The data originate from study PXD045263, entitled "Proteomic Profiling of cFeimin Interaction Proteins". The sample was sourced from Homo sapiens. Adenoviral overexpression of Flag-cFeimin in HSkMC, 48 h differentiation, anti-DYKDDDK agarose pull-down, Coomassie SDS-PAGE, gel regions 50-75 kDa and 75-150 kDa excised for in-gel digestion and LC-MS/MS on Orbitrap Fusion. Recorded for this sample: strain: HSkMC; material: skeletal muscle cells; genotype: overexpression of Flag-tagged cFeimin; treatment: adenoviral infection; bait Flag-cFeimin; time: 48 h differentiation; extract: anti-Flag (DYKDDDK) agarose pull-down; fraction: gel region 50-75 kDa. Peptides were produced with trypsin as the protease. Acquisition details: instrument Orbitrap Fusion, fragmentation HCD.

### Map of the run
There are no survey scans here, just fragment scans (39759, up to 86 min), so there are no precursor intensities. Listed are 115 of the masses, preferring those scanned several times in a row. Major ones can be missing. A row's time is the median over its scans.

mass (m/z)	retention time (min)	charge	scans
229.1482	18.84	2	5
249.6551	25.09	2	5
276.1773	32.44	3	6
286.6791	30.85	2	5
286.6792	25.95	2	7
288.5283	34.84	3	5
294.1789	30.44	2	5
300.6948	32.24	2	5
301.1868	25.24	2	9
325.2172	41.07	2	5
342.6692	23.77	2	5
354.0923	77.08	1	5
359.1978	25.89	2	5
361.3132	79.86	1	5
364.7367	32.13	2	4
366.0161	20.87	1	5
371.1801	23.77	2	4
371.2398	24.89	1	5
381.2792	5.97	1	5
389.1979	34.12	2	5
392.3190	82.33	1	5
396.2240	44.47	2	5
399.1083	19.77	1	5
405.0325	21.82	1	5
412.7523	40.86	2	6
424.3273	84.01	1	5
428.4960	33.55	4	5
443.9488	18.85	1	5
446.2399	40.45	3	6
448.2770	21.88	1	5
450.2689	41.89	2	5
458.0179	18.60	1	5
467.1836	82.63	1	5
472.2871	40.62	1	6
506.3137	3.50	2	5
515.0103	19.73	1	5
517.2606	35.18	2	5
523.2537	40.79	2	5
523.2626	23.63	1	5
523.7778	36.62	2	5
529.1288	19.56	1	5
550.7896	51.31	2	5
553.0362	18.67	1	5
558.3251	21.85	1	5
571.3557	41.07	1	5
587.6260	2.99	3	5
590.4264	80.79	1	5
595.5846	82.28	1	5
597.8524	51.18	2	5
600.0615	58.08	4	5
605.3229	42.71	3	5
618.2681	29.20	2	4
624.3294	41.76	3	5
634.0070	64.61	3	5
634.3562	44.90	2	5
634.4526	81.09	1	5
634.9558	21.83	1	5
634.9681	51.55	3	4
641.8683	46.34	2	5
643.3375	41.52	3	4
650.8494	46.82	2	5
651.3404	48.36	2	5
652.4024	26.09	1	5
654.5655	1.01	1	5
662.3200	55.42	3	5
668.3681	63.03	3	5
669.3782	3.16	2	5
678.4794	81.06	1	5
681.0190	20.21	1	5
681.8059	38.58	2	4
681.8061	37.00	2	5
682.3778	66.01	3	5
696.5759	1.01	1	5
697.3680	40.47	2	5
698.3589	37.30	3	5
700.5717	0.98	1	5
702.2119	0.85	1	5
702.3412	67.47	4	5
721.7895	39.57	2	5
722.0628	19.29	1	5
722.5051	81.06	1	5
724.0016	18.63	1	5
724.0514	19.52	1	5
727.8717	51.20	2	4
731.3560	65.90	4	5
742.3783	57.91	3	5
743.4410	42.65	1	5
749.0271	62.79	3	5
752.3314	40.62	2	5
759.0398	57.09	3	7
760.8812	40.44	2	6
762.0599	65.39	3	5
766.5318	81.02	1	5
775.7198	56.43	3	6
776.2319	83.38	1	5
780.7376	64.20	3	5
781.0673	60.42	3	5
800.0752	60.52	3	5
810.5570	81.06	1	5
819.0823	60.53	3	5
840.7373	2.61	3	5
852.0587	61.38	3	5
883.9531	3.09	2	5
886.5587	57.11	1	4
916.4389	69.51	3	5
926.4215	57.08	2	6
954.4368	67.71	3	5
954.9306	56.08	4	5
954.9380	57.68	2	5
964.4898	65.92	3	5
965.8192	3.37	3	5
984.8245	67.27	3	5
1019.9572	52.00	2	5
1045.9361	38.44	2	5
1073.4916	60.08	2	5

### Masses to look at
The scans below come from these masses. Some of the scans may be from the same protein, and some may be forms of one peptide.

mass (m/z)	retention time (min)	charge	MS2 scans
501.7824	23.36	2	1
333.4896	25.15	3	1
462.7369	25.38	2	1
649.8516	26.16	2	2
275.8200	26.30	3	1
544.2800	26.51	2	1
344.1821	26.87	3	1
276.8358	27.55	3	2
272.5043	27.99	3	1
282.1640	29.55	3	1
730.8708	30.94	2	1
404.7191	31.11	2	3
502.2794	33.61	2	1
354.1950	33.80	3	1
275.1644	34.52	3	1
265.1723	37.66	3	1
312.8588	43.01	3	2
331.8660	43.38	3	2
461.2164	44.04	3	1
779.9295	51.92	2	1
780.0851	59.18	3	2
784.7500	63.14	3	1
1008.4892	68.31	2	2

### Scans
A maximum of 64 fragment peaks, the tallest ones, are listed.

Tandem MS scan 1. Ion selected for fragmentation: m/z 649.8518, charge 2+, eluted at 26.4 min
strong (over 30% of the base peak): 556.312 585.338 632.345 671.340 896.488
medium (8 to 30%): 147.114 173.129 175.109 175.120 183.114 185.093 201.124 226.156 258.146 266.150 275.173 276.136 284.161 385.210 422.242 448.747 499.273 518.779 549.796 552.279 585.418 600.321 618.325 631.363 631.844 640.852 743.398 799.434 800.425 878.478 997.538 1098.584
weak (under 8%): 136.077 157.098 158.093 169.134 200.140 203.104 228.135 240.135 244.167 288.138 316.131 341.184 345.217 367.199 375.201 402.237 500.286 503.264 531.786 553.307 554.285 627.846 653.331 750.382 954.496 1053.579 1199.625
Explained peaks:
y1: 147.114
a2: 173.129
int. TT-CO: 175.109
b2-H2O: 183.114
int. TT-H2O: 185.093
b2: 201.124
int. TT: 203.104
int. PK: 226.156
b3-H2O: 284.161
int. PKN[Deamidated]: 341.184
y3: 345.217
b4-H2O: 385.210
y4: 402.237
y9++: 448.747
y10++: 499.273
y11++: 549.796
int. PKN[Deamidated]GPG: 552.279
y6: 556.312
y12++: 600.321
precursor-H2O++: 640.852
y7-H2O: 653.331
y7: 671.340
b7: 743.398
y8: 799.434
b8: 800.425
y9-H2O: 878.478
y9: 896.488
b10: 954.496
y10: 997.538
y11: 1098.584
y12: 1199.625
Peptide candidates: {"VTTTPKN[Deamidated]GPGPTK": "secure, 99%"}
Protein: Fibronectin (FN1, P02751)

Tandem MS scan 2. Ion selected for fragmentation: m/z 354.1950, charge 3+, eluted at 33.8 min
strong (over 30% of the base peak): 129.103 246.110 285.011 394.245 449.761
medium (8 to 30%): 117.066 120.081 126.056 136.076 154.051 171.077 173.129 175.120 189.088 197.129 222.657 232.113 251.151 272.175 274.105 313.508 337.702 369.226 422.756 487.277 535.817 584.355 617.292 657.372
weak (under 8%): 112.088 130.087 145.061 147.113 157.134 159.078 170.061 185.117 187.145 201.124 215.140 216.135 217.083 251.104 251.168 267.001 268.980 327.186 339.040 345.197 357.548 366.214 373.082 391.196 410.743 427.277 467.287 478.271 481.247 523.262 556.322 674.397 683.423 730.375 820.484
Explained peaks:
Imm-R-NH3: 112.088
y1: 175.120
y3++: 222.657
a2: 246.110
b2: 274.105
y5++: 337.702
y6++: 394.245
y3-NH3: 427.277
y7-H2O++: 478.271
y7++: 487.277
y4-NH3: 556.322
y5-NH3: 657.372
y5: 674.397
Peptide candidates: {"SE[Carbamidomethyl]ITELRR": "favoured, 65%", "[Carbamidomethyl]-SEITELRR": "outside chance, 10%", "other": "outside chance, 25%"}
Too few site-determining ions to place the modification firmly.
Protein: Keratin, type I cytoskeletal 10 (KRT10, P13645) (or a close relative), a common contaminant, if the peptide is right

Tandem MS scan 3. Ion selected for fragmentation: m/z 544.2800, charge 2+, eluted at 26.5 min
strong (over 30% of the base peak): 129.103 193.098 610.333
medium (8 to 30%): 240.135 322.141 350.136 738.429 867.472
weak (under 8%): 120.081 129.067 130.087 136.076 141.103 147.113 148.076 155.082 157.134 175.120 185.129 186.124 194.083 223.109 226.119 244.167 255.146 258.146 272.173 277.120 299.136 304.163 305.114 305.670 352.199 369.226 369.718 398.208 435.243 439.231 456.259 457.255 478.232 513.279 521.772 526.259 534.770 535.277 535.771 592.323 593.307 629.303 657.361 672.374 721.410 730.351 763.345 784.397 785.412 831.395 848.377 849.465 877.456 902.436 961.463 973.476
Explained peaks:
Imm-Y: 136.076
int. PG: 155.082
y1: 175.120
a1: 193.098
int. EK-H2O: 240.135
y2-NH3: 255.146
int. EK: 258.146
y2: 272.173
y6++: 305.670
a2: 322.141
b2: 350.136
y3-NH3: 352.199
y3: 369.226
y7++: 369.718
y4-NH3: 439.231
y4: 456.259
b3: 478.232
y5: 513.279
precursor-H2O++: 535.277
precursor-NH3++: 535.771
y6-H2O: 592.323
y6-NH3: 593.307
y6: 610.333
y7: 738.429
y8-H2O: 849.465
y8: 867.472
Peptide candidates: {"[Carbamidomethyl]-YEKPGSPPR": "probable, 90%"}
Protein: Fibronectin (FN1, P02751)

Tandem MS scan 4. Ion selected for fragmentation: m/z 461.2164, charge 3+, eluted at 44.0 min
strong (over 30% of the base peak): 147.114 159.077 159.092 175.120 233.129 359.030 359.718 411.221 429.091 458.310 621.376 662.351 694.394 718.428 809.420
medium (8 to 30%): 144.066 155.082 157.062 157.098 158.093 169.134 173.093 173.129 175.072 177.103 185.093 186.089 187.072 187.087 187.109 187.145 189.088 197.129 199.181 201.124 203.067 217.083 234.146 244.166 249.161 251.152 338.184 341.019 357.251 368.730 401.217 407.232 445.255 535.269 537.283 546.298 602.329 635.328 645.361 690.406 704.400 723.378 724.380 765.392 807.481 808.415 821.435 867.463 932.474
Explained peaks:
y1: 147.114
a2: 159.077
Imm-W: 159.092
b2: 187.072
y2: 234.146
y5: 662.351
y6: 809.420
Peptide candidates: {"DAEAWFNE[Carbamidomethyl]KSK": "outside chance, 25%", "DAEAWFNEK[Carbamidomethyl]SK": "outside chance, 25%", "other": "uncertain, 50%"}
Too few site-determining ions to place the modification firmly.
Protein: Keratin, type I cytoskeletal 10 (KRT10, P13645) (or a close relative), a common contaminant, if the peptide is right

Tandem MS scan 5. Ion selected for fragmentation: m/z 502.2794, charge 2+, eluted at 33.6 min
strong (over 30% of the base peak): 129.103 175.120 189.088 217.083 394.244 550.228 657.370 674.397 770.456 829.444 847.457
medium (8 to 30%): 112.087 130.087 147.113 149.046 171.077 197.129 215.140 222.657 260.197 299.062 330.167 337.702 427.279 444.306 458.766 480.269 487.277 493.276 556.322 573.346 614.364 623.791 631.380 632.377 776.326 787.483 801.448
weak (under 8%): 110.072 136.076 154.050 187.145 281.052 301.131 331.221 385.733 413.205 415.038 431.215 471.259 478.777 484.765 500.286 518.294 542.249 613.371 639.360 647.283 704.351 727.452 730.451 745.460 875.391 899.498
Explained peaks:
Imm-R-NH3: 112.087
y1: 175.120
int. IT-CO: 187.145
a2: 189.088
int. IT-H2O: 197.129
int. IT: 215.140
b2: 217.083
b3: 330.167
y2: 331.221
y5++: 337.702
y6-NH3++: 385.733
y6++: 394.244
b4-H2O: 413.205
y3-NH3: 427.279
b4: 431.215
y3: 444.306
y7++: 458.766
precursor-H2O++: 493.276
int. TELR: 500.286
b5-H2O: 542.249
y4-NH3: 556.322
y4: 573.346
y5-NH3: 657.370
y5: 674.397
y6-NH3: 770.456
y6: 787.483
a7: 801.448
b7: 829.444
y7-NH3: 899.498
Peptide candidates: {"SEITELRR": "secure, 99%"}
Protein: Keratin, type I cytoskeletal 10 (KRT10, P13645) (or a close relative), a common contaminant

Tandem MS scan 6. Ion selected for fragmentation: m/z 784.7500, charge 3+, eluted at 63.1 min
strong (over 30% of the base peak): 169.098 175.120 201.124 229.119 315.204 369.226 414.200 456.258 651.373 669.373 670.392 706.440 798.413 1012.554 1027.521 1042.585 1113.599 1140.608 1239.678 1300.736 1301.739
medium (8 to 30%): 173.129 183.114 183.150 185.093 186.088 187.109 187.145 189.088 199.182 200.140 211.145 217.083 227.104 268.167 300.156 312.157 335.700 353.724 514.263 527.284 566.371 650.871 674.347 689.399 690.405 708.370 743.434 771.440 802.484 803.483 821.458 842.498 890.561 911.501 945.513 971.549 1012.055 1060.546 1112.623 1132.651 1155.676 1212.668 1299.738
Explained peaks: none made
Peptide candidates: not identified

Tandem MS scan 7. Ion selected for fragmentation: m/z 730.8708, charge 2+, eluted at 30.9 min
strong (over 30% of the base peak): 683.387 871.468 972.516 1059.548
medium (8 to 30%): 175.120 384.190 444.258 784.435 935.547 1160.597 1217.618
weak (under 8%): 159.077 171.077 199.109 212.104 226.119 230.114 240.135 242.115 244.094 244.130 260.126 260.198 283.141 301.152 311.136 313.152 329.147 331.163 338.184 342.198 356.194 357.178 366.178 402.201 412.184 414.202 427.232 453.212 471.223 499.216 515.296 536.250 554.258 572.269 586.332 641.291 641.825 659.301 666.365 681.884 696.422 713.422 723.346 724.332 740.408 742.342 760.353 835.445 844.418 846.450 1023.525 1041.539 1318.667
Explained peaks:
int. TG: 159.077
y1: 175.120
int. TP: 199.109
int. ATG-H2O: 212.104
b3-H2O: 226.119
int. ATG: 230.114
int. PAA: 240.135
int. TGT-H2O: 242.115
b3: 244.130
int. TGT: 260.126
b4-H2O: 283.141
b4: 301.152
int. ATGT: 331.163
int. STPA: 357.178
b5-H2O: 384.190
b5: 402.201
y4-NH3: 427.232
y4: 444.258
b6-H2O: 471.223
y5: 515.296
b7-H2O: 572.269
y6: 586.332
b8-H2O: 659.301
y7-NH3: 666.365
y7: 683.387
b9-H2O: 760.353
y8: 784.435
y9: 871.468
y10: 972.516
y11-H2O: 1041.539
y11: 1059.548
y12: 1160.597
y13: 1217.618
y14: 1318.667
Peptide candidates: {"AATGTSTSTPAAPTAR": "secure, 99%"}
Protein: Ribosomal L1 domain-containing protein 1 (RSL1D1, O76021)

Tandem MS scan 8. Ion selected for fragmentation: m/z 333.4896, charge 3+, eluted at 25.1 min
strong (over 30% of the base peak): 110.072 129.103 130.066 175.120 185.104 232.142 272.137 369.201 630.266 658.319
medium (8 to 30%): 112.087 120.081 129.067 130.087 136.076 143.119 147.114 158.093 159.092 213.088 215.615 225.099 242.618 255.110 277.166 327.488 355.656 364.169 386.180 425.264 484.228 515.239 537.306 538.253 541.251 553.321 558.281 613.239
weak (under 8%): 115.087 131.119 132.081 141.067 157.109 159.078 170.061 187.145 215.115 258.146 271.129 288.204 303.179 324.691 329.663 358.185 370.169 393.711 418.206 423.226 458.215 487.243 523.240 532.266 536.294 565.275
Explained peaks:
Imm-H: 110.072
Imm-R-NH3: 112.087
y1-H2O: 157.109
y1-NH3: 158.093
Imm-W: 159.092
y1: 175.120
y3++: 185.104
y2-NH3: 215.115
y2: 232.142
y4++: 242.618
b2-NH3: 255.110
y5++: 271.129
b2: 272.137
precursor-H2O+++: 327.488
y6-NH3++: 355.656
y6++: 364.169
y3: 369.201
b3: 458.215
y4: 484.228
a4: 487.243
b4: 515.239
y5-H2O: 523.240
y5: 541.251
b5-NH3: 613.239
b5: 630.266
Peptide candidates: {"RDWGDHGR": "secure, 99%"}
Protein: Scaffold attachment factor B1 (SAFB, Q15424)

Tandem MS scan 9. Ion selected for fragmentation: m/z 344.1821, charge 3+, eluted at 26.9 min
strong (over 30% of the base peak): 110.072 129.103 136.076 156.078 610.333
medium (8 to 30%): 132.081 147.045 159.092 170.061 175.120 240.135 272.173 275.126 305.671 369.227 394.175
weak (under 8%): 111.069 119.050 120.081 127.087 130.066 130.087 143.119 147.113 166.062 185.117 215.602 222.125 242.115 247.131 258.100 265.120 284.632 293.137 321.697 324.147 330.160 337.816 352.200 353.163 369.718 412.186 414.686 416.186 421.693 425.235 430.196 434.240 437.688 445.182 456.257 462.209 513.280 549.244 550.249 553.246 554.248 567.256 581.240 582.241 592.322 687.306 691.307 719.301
Relative to scan 3, the neutral mass is about 57.02 Da lighter. Recurring here: scan 3's y1, y2, y3, y4, y5, y6, y6++ and y7++.
Explained peaks:
Imm-Y: 136.076
y1: 175.120
y3++: 185.117
int. PGS: 242.115
a2: 265.120
y2: 272.173
y6++: 305.671
y3-NH3: 352.200
y3: 369.227
y7++: 369.718
y8-H2O++: 425.235
y8++: 434.240
y4: 456.257
y5: 513.280
y6-H2O: 592.322
y6: 610.333
Peptide candidates: {"YEKPGSPPR": "secure, 99%"}
Protein: Fibronectin (FN1, P02751)

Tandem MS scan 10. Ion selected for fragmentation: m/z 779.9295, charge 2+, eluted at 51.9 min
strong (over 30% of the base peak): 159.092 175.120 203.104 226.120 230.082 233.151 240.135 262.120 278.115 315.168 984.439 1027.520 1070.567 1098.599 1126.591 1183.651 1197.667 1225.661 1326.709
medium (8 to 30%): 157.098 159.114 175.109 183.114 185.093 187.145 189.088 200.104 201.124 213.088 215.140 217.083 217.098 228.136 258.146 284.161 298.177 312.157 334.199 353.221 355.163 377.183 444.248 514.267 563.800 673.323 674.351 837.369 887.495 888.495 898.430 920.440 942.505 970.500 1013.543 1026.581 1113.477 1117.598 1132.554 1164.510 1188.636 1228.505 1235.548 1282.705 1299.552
Explained peaks:
a2: 189.088
y2-H2O: 215.140
b2: 217.083
y2: 233.151
b3-H2O: 312.157
y3: 334.199
b10++: 514.267
b11++: 563.800
b6: 674.351
a9: 942.505
b9: 970.500
b10: 1027.520
a11: 1098.599
b11: 1126.591
a12: 1197.667
b12: 1225.661
b13: 1326.709
Peptide candidates: {"DTLTSRPAQGVVTTL": "secure, 99%"}
Protein: Fibronectin (FN1, P02751)

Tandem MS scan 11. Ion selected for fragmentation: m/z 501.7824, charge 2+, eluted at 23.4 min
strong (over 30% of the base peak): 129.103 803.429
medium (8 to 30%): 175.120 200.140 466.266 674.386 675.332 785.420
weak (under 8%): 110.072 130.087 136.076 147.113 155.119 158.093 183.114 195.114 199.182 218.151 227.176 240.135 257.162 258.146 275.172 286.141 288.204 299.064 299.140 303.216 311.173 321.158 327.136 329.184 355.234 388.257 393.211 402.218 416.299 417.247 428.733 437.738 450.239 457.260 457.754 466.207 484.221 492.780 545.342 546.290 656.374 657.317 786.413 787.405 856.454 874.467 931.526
Explained peaks:
y1-H2O: 129.103
y1-NH3: 130.087
y1: 147.113
b2-NH3: 183.114
b2: 200.140
int. KE-H2O: 240.135
int. KE: 258.146
y2: 303.216
b3-H2O: 311.173
b3: 329.184
y6-H2O++: 393.211
y6++: 402.218
y3: 416.299
b7++: 428.733
y7-H2O++: 457.260
y7-NH3++: 457.754
y7++: 466.266
precursor-H2O++: 492.780
y4: 545.342
y5-H2O: 656.374
y5: 674.386
y6-H2O: 785.420
y6: 803.429
b7: 856.454
y7: 931.526
Peptide candidates: {"AKEEELRK": "secure, 99%"}
Protein: KH domain-containing, RNA-binding, signal transduction-associated protein 1 (KHDRBS1, Q07666) (or a close relative)

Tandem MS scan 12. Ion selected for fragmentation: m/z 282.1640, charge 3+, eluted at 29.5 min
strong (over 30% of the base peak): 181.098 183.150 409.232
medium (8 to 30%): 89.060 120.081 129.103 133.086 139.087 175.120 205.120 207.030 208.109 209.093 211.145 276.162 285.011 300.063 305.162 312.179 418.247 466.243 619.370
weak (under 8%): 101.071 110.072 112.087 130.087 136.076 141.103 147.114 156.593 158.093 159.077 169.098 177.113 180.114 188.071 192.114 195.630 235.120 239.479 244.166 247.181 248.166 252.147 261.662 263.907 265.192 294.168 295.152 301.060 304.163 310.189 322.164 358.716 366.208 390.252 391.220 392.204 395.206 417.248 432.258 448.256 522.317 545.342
Explained peaks:
a1: 101.071
Imm-H: 110.072
Imm-R-NH3: 112.087
y2++: 156.593
y1-NH3: 158.093
y1: 175.120
int. PL-CO: 183.150
y3++: 205.120
b2-H2O: 208.109
b2-NH3: 209.093
int. PL: 211.145
int. PH: 235.120
y6+++: 239.479
y4++: 261.662
precursor-H2O+++: 276.162
y2-H2O: 294.168
y2-NH3: 295.152
b3-H2O: 305.162
y5++: 310.189
y2: 312.179
y6++: 358.716
y3-H2O: 391.220
y3-NH3: 392.204
y3: 409.232
b4-H2O: 418.247
y4: 522.317
y5: 619.370
Peptide candidates: {"QPPLPHR": "secure, 99%"}
Protein: KH domain-containing, RNA-binding, signal transduction-associated protein 1 (KHDRBS1, Q07666)

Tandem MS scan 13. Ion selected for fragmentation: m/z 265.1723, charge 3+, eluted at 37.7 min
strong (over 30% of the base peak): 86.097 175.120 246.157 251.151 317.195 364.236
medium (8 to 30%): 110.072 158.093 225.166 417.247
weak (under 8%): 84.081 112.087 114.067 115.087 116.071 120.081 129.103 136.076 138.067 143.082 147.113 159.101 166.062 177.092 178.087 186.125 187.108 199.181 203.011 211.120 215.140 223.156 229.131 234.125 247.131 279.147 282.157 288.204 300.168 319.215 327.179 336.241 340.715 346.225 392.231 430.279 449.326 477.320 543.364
Explained peaks:
Imm-L/I: 86.097
Imm-H: 110.072
Imm-R-NH3: 112.087
int. AA-CO: 115.087
int. AA: 143.082
y1-NH3: 158.093
y3++: 159.101
y1: 175.120
a2: 223.156
y2-NH3: 229.131
y2: 246.157
b2: 251.151
y3-NH3: 300.168
y3: 317.195
a3: 336.241
y6++: 340.715
b3-H2O: 346.225
b3: 364.236
y4: 430.279
a4: 449.326
b4: 477.320
y5: 543.364
Peptide candidates: {"IHLLAAR": "secure, 99%"}
Protein: Extended synaptotagmin-1 (ESYT1, Q9BSJ8)

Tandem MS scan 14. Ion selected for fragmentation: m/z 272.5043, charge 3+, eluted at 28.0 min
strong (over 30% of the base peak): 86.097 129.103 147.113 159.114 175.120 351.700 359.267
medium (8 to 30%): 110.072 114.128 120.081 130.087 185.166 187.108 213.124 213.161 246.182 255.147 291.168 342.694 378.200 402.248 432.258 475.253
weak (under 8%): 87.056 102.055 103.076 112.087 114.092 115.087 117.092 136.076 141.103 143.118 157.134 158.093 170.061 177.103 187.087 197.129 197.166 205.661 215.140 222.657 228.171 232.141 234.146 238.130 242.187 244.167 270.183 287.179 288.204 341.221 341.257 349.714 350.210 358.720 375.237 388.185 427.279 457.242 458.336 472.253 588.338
Explained peaks:
Imm-L/I: 86.097
y1-H2O: 129.103
y1-NH3: 130.087
y1: 147.113
b2: 228.171
y2: 234.146
y5++: 238.130
y3: 291.168
b3: 341.257
y7-H2O++: 349.714
y7-NH3++: 350.210
y7++: 358.720
y4: 378.200
y5-H2O: 457.242
y5: 475.253
y6: 588.338
Peptide candidates: {"VKLPSGSK": "secure, 99%"}
Protein: Large ribosomal subunit protein uL2 (RPL8, P62917)

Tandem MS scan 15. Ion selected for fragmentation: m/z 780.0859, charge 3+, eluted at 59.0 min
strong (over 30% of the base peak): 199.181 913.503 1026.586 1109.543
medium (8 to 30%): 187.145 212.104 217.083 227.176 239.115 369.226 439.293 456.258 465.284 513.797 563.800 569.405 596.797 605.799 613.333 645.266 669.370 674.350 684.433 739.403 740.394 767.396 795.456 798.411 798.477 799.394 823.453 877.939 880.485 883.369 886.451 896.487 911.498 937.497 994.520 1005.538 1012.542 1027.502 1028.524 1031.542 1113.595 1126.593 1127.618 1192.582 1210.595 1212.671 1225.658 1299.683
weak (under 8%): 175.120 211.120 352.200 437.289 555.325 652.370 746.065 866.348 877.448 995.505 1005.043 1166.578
Against scan 10, this peptide measures about 779.39 Da heavier. Shared peaks include scan 10's b2, b6, b11, b11++ and b12. Moved by the same mass: that scan's y2 to 1012.542 (y9 here), y3 to 1113.595 (y10 here).
Explained peaks:
y1: 175.120
b2: 217.083
y3-NH3: 352.200
y3: 369.226
y4: 456.258
y5: 555.325
b11++: 563.800
b12++: 613.333
y6: 669.370
b6: 674.350
y14-NH3++: 740.394
y7: 798.411
y8: 911.498
y19++: 1005.043
y19++ 13C: 1005.538
y9: 1012.542
y10: 1113.595
b11: 1126.593
y11: 1212.671
b12: 1225.658
Peptide candidates: {"DTLTSRPAQGVVTTLENVSPPR": "secure, 99%"}
Protein: Fibronectin (FN1, P02751)

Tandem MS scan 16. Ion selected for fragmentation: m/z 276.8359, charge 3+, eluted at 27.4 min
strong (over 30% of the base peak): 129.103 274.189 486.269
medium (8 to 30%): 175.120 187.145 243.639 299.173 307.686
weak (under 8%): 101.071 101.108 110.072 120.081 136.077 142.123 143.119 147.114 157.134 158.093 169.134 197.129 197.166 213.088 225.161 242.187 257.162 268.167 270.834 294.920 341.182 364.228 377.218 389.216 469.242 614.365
Explained peaks:
Imm-K: 101.108
y1-NH3: 158.093
y1: 175.120
a2: 187.145
b2-H2O: 197.129
int. PD: 213.088
int. IK: 242.187
y4++: 243.639
y2-NH3: 257.162
precursor-H2O+++: 270.834
y2: 274.189
y5-NH3++: 299.173
y5++: 307.686
int. KPD: 341.182
y6++: 364.228
y3: 389.216
y4-NH3: 469.242
y4: 486.269
y5: 614.365
Peptide candidates: {"TIKPDVR": "secure, 99%"}
Protein: Fibronectin (FN1, P02751)

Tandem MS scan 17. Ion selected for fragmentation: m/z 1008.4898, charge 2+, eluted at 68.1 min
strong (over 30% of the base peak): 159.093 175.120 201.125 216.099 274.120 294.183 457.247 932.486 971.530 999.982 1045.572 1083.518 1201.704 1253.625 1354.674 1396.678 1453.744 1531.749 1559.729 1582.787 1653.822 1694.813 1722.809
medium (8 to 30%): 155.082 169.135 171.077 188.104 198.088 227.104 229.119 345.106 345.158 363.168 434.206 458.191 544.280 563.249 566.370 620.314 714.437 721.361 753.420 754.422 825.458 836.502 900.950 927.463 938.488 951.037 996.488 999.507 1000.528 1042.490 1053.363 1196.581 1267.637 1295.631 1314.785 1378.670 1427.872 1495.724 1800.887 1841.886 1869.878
Explained peaks: none made
Peptide candidates: unknown

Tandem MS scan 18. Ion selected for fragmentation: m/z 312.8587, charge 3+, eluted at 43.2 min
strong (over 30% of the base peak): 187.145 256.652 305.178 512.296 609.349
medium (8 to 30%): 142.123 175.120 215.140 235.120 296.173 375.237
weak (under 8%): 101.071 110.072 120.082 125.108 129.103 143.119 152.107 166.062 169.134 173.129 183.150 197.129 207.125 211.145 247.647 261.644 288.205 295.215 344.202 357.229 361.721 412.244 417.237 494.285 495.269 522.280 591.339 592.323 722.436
Explained peaks:
Imm-H: 110.072
y1: 175.120
int. LP-CO: 183.150
a2: 187.145
b2-H2O: 197.129
int. PH-CO: 207.125
int. LP: 211.145
b2: 215.140
int. PH: 235.120
y4-H2O++: 247.647
y4++: 256.652
y2: 288.205
y5-H2O++: 296.173
y5++: 305.178
y3-H2O: 357.229
y6++: 361.721
y3: 375.237
y7++: 412.244
y4-H2O: 494.285
y4-NH3: 495.269
y4: 512.296
y5-H2O: 591.339
y5-NH3: 592.323
y5: 609.349
y6: 722.436
Peptide candidates: {"LTLPHSIR": "secure, 99%"}
Protein: Ribosomal L1 domain-containing protein 1 (RSL1D1, O76021)

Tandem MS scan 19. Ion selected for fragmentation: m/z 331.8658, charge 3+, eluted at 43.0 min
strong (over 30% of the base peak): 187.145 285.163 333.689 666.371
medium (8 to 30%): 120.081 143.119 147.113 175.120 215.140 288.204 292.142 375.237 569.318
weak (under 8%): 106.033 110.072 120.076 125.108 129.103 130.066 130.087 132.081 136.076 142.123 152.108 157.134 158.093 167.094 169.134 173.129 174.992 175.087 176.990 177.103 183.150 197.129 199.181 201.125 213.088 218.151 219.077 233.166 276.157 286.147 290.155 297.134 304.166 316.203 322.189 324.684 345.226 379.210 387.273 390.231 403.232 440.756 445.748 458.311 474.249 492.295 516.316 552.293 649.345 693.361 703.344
Against scan 18, this peptide measures about 57.02 Da heavier. Recurring here: that scan's b2, y1, y2 and y3. Moved by the same mass, divided by the ion's charge: scan 18's y4 to 569.318, y4++ to 285.163, y5 to 666.371, y5++ to 333.689, y6++ to 390.231.
Explained peaks:
Imm-H: 110.072
y1-NH3: 158.093
int. SI-CO: 173.129
y1: 175.120
a2: 187.145
b2-H2O: 197.129
int. SI: 201.125
b2: 215.140
y4-H2O++: 276.157
y4++: 285.163
y2: 288.204
int. PH[Carbamidomethyl]: 292.142
y5-H2O++: 324.684
y5++: 333.689
y3: 375.237
y6++: 390.231
y7++: 440.756
y4-NH3: 552.293
y4: 569.318
y5-NH3: 649.345
y5: 666.371
Peptide candidates: {"LTLPH[Carbamidomethyl]SIR": "probable, 90%"}
Protein: Ribosomal L1 domain-containing protein 1 (RSL1D1, O76021)

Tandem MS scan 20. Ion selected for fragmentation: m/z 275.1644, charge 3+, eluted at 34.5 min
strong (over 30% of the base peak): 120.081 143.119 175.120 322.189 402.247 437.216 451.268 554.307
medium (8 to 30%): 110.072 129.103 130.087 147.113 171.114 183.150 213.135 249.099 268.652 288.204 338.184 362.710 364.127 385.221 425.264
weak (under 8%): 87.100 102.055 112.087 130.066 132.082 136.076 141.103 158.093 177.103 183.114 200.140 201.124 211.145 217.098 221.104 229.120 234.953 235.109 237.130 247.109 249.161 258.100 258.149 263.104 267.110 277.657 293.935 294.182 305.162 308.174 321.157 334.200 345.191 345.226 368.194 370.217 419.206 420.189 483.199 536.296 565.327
Explained peaks:
Imm-E: 102.055
Imm-H: 110.072
Imm-R-NH3: 112.087
a2: 129.103
y1-NH3: 158.093
y1: 175.120
y3++: 213.135
y4-H2O++: 268.652
y4++: 277.657
y2: 288.204
y5++: 334.200
y6++: 362.710
y3: 425.264
int. GLEH: 437.216
y4-H2O: 536.296
y4: 554.307
Peptide candidates: {"VGLEHLR": "secure, 99%"}
Protein: Collagen alpha-3(VI) chain (COL6A3, P12111)

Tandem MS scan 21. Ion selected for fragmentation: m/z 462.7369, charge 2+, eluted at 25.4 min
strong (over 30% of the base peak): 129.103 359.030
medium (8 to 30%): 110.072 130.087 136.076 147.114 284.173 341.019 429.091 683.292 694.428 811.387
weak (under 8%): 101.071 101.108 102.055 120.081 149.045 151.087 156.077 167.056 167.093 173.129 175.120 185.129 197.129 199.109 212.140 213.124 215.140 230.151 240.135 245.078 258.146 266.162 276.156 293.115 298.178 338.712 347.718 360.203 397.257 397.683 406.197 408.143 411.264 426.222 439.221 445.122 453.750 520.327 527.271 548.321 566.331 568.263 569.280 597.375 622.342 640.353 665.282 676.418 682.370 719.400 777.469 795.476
Explained peaks:
Imm-K: 101.108
Imm-E: 102.055
y1-H2O: 129.103
y1-NH3: 130.087
Imm-Y: 136.076
y1: 147.114
y2-H2O: 258.146
y2: 276.156
y6-NH3++: 397.683
y6++: 406.197
int. EDY: 408.143
y3: 439.221
y5-H2O: 665.282
y5: 683.292
y6: 811.387
Peptide candidates: {"LKEDYEK": "probable, 85%", "other": "outside chance, 15%"}

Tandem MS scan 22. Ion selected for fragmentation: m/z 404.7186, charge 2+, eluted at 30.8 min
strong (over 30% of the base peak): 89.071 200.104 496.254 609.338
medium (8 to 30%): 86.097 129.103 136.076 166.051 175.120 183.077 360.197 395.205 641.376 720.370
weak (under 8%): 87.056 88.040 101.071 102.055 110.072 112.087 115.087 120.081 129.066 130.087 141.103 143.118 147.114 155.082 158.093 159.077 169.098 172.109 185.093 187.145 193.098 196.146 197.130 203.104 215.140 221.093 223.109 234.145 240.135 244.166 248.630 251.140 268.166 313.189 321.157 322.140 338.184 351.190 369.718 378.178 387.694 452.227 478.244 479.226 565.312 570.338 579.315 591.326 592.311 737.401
Explained peaks:
Imm-L/I: 86.097
Imm-Q: 101.071
Imm-R-NH3: 112.087
Imm-Y: 136.076
y1-NH3: 158.093
int. TG: 159.077
a2: 172.109
y1: 175.120
b2-NH3: 183.077
int. IT-CO: 187.145
int. GY-CO: 193.098
int. IT-H2O: 197.130
b2: 200.104
int. IT: 215.140
int. GY: 221.093
y4++: 248.630
b3: 313.189
y2-NH3: 321.157
int. TGY: 322.140
y2: 338.184
y6-H2O++: 360.197
y3-NH3: 378.178
y3: 395.205
y4-H2O: 478.244
y4-NH3: 479.226
y4: 496.254
y5-H2O: 591.326
y5-NH3: 592.311
y5: 609.338
y6-NH3: 720.370
y6: 737.401
Peptide candidates: {"AQITGYR": "probable, 95%"}
Protein: Fibronectin (FN1, P02751)

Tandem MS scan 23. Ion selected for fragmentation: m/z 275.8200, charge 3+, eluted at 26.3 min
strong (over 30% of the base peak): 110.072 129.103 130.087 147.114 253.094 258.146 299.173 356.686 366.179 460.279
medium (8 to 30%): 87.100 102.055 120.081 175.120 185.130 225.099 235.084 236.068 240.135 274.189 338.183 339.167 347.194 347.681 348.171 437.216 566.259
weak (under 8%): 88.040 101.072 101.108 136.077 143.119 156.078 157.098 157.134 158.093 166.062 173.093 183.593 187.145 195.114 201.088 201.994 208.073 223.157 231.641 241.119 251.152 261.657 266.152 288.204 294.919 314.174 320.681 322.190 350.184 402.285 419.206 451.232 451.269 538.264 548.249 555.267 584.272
Explained peaks:
Imm-D: 88.040
Imm-K: 101.108
Imm-E: 102.055
Imm-H: 110.072
y1-H2O: 129.103
y1-NH3: 130.087
y1: 147.114
int. LA-CO: 157.134
int. AE-CO: 173.093
b3++: 183.593
int. LA: 185.130
int. AE: 201.088
int. HL-CO: 223.157
int. DH-CO: 225.099
b4++: 240.135
int. HL: 251.152
int. DH: 253.094
y2-H2O: 258.146
y5++: 299.173
int. LAE: 314.174
int. HLA: 322.190
a3: 338.183
y3: 347.194
y6-H2O++: 347.681
b3-H2O: 348.171
y6++: 356.686
b3: 366.179
int. DHLA: 437.216
int. HLAE: 451.232
y4: 460.279
Peptide candidates: {"LDHLAEK": "secure, 99%"}
Protein: Alpha-actinin-4 (ACTN4, O43707) (or a close relative)

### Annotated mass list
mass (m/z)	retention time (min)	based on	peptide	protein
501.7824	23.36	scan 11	AKEEELRK	KHDRBS1 (or a close relative)
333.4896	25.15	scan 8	RDWGDHGR	SAFB
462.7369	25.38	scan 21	LKEDYEK	-
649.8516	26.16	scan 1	VTTTPKN[Deamidated]GPGPTK	FN1
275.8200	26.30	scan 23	LDHLAEK	ACTN4 (or a close relative)
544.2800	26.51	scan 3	[Carbamidomethyl]-YEKPGSPPR	FN1
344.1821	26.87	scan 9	YEKPGSPPR	FN1
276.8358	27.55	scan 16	TIKPDVR	FN1
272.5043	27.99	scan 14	VKLPSGSK	RPL8
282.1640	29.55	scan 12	QPPLPHR	KHDRBS1
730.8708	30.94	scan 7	AATGTSTSTPAAPTAR	RSL1D1
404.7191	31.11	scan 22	AQITGYR	FN1
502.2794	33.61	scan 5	SEITELRR	KRT10 (or a close relative), a contaminant
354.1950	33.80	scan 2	SE[Carbamidomethyl]ITELRR (uncertain)	KRT10 (or a close relative), a contaminant, if the peptide is right
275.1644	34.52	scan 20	VGLEHLR	COL6A3
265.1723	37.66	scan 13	IHLLAAR	ESYT1
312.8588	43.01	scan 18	LTLPHSIR	RSL1D1
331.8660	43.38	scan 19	LTLPH[Carbamidomethyl]SIR	RSL1D1
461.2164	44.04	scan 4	DAEAWFNE[Carbamidomethyl]KSK (only a guess)	KRT10 (or a close relative), a contaminant, if the peptide is right
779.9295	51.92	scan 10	DTLTSRPAQGVVTTL	FN1
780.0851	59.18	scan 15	DTLTSRPAQGVVTTLENVSPPR	FN1
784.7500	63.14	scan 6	no label	-
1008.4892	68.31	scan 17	no label	-

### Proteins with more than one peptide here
- Scans 1, 3, 9, 10, 15, 16 and 22: 6 peptides of Fibronectin (FN1, P02751). These scans cover residues 1022-1028, 1665-1677, 1888-1909, 1951-1957 and 2028-2036 of its 2477 residues.
- Scans 7, 18 and 19: 2 peptides of Ribosomal L1 domain-containing protein 1 (RSL1D1, O76021). These scans cover residues 13-28 and 82-89 of its 490 residues.
- Scans 11 and 12: 2 peptides of KH domain-containing, RNA-binding, signal transduction-associated protein 1 (KHDRBS1, Q07666). These scans cover residues 37-43 and 207-214 of its 443 residues. 1 of the peptides could also come from a close relative.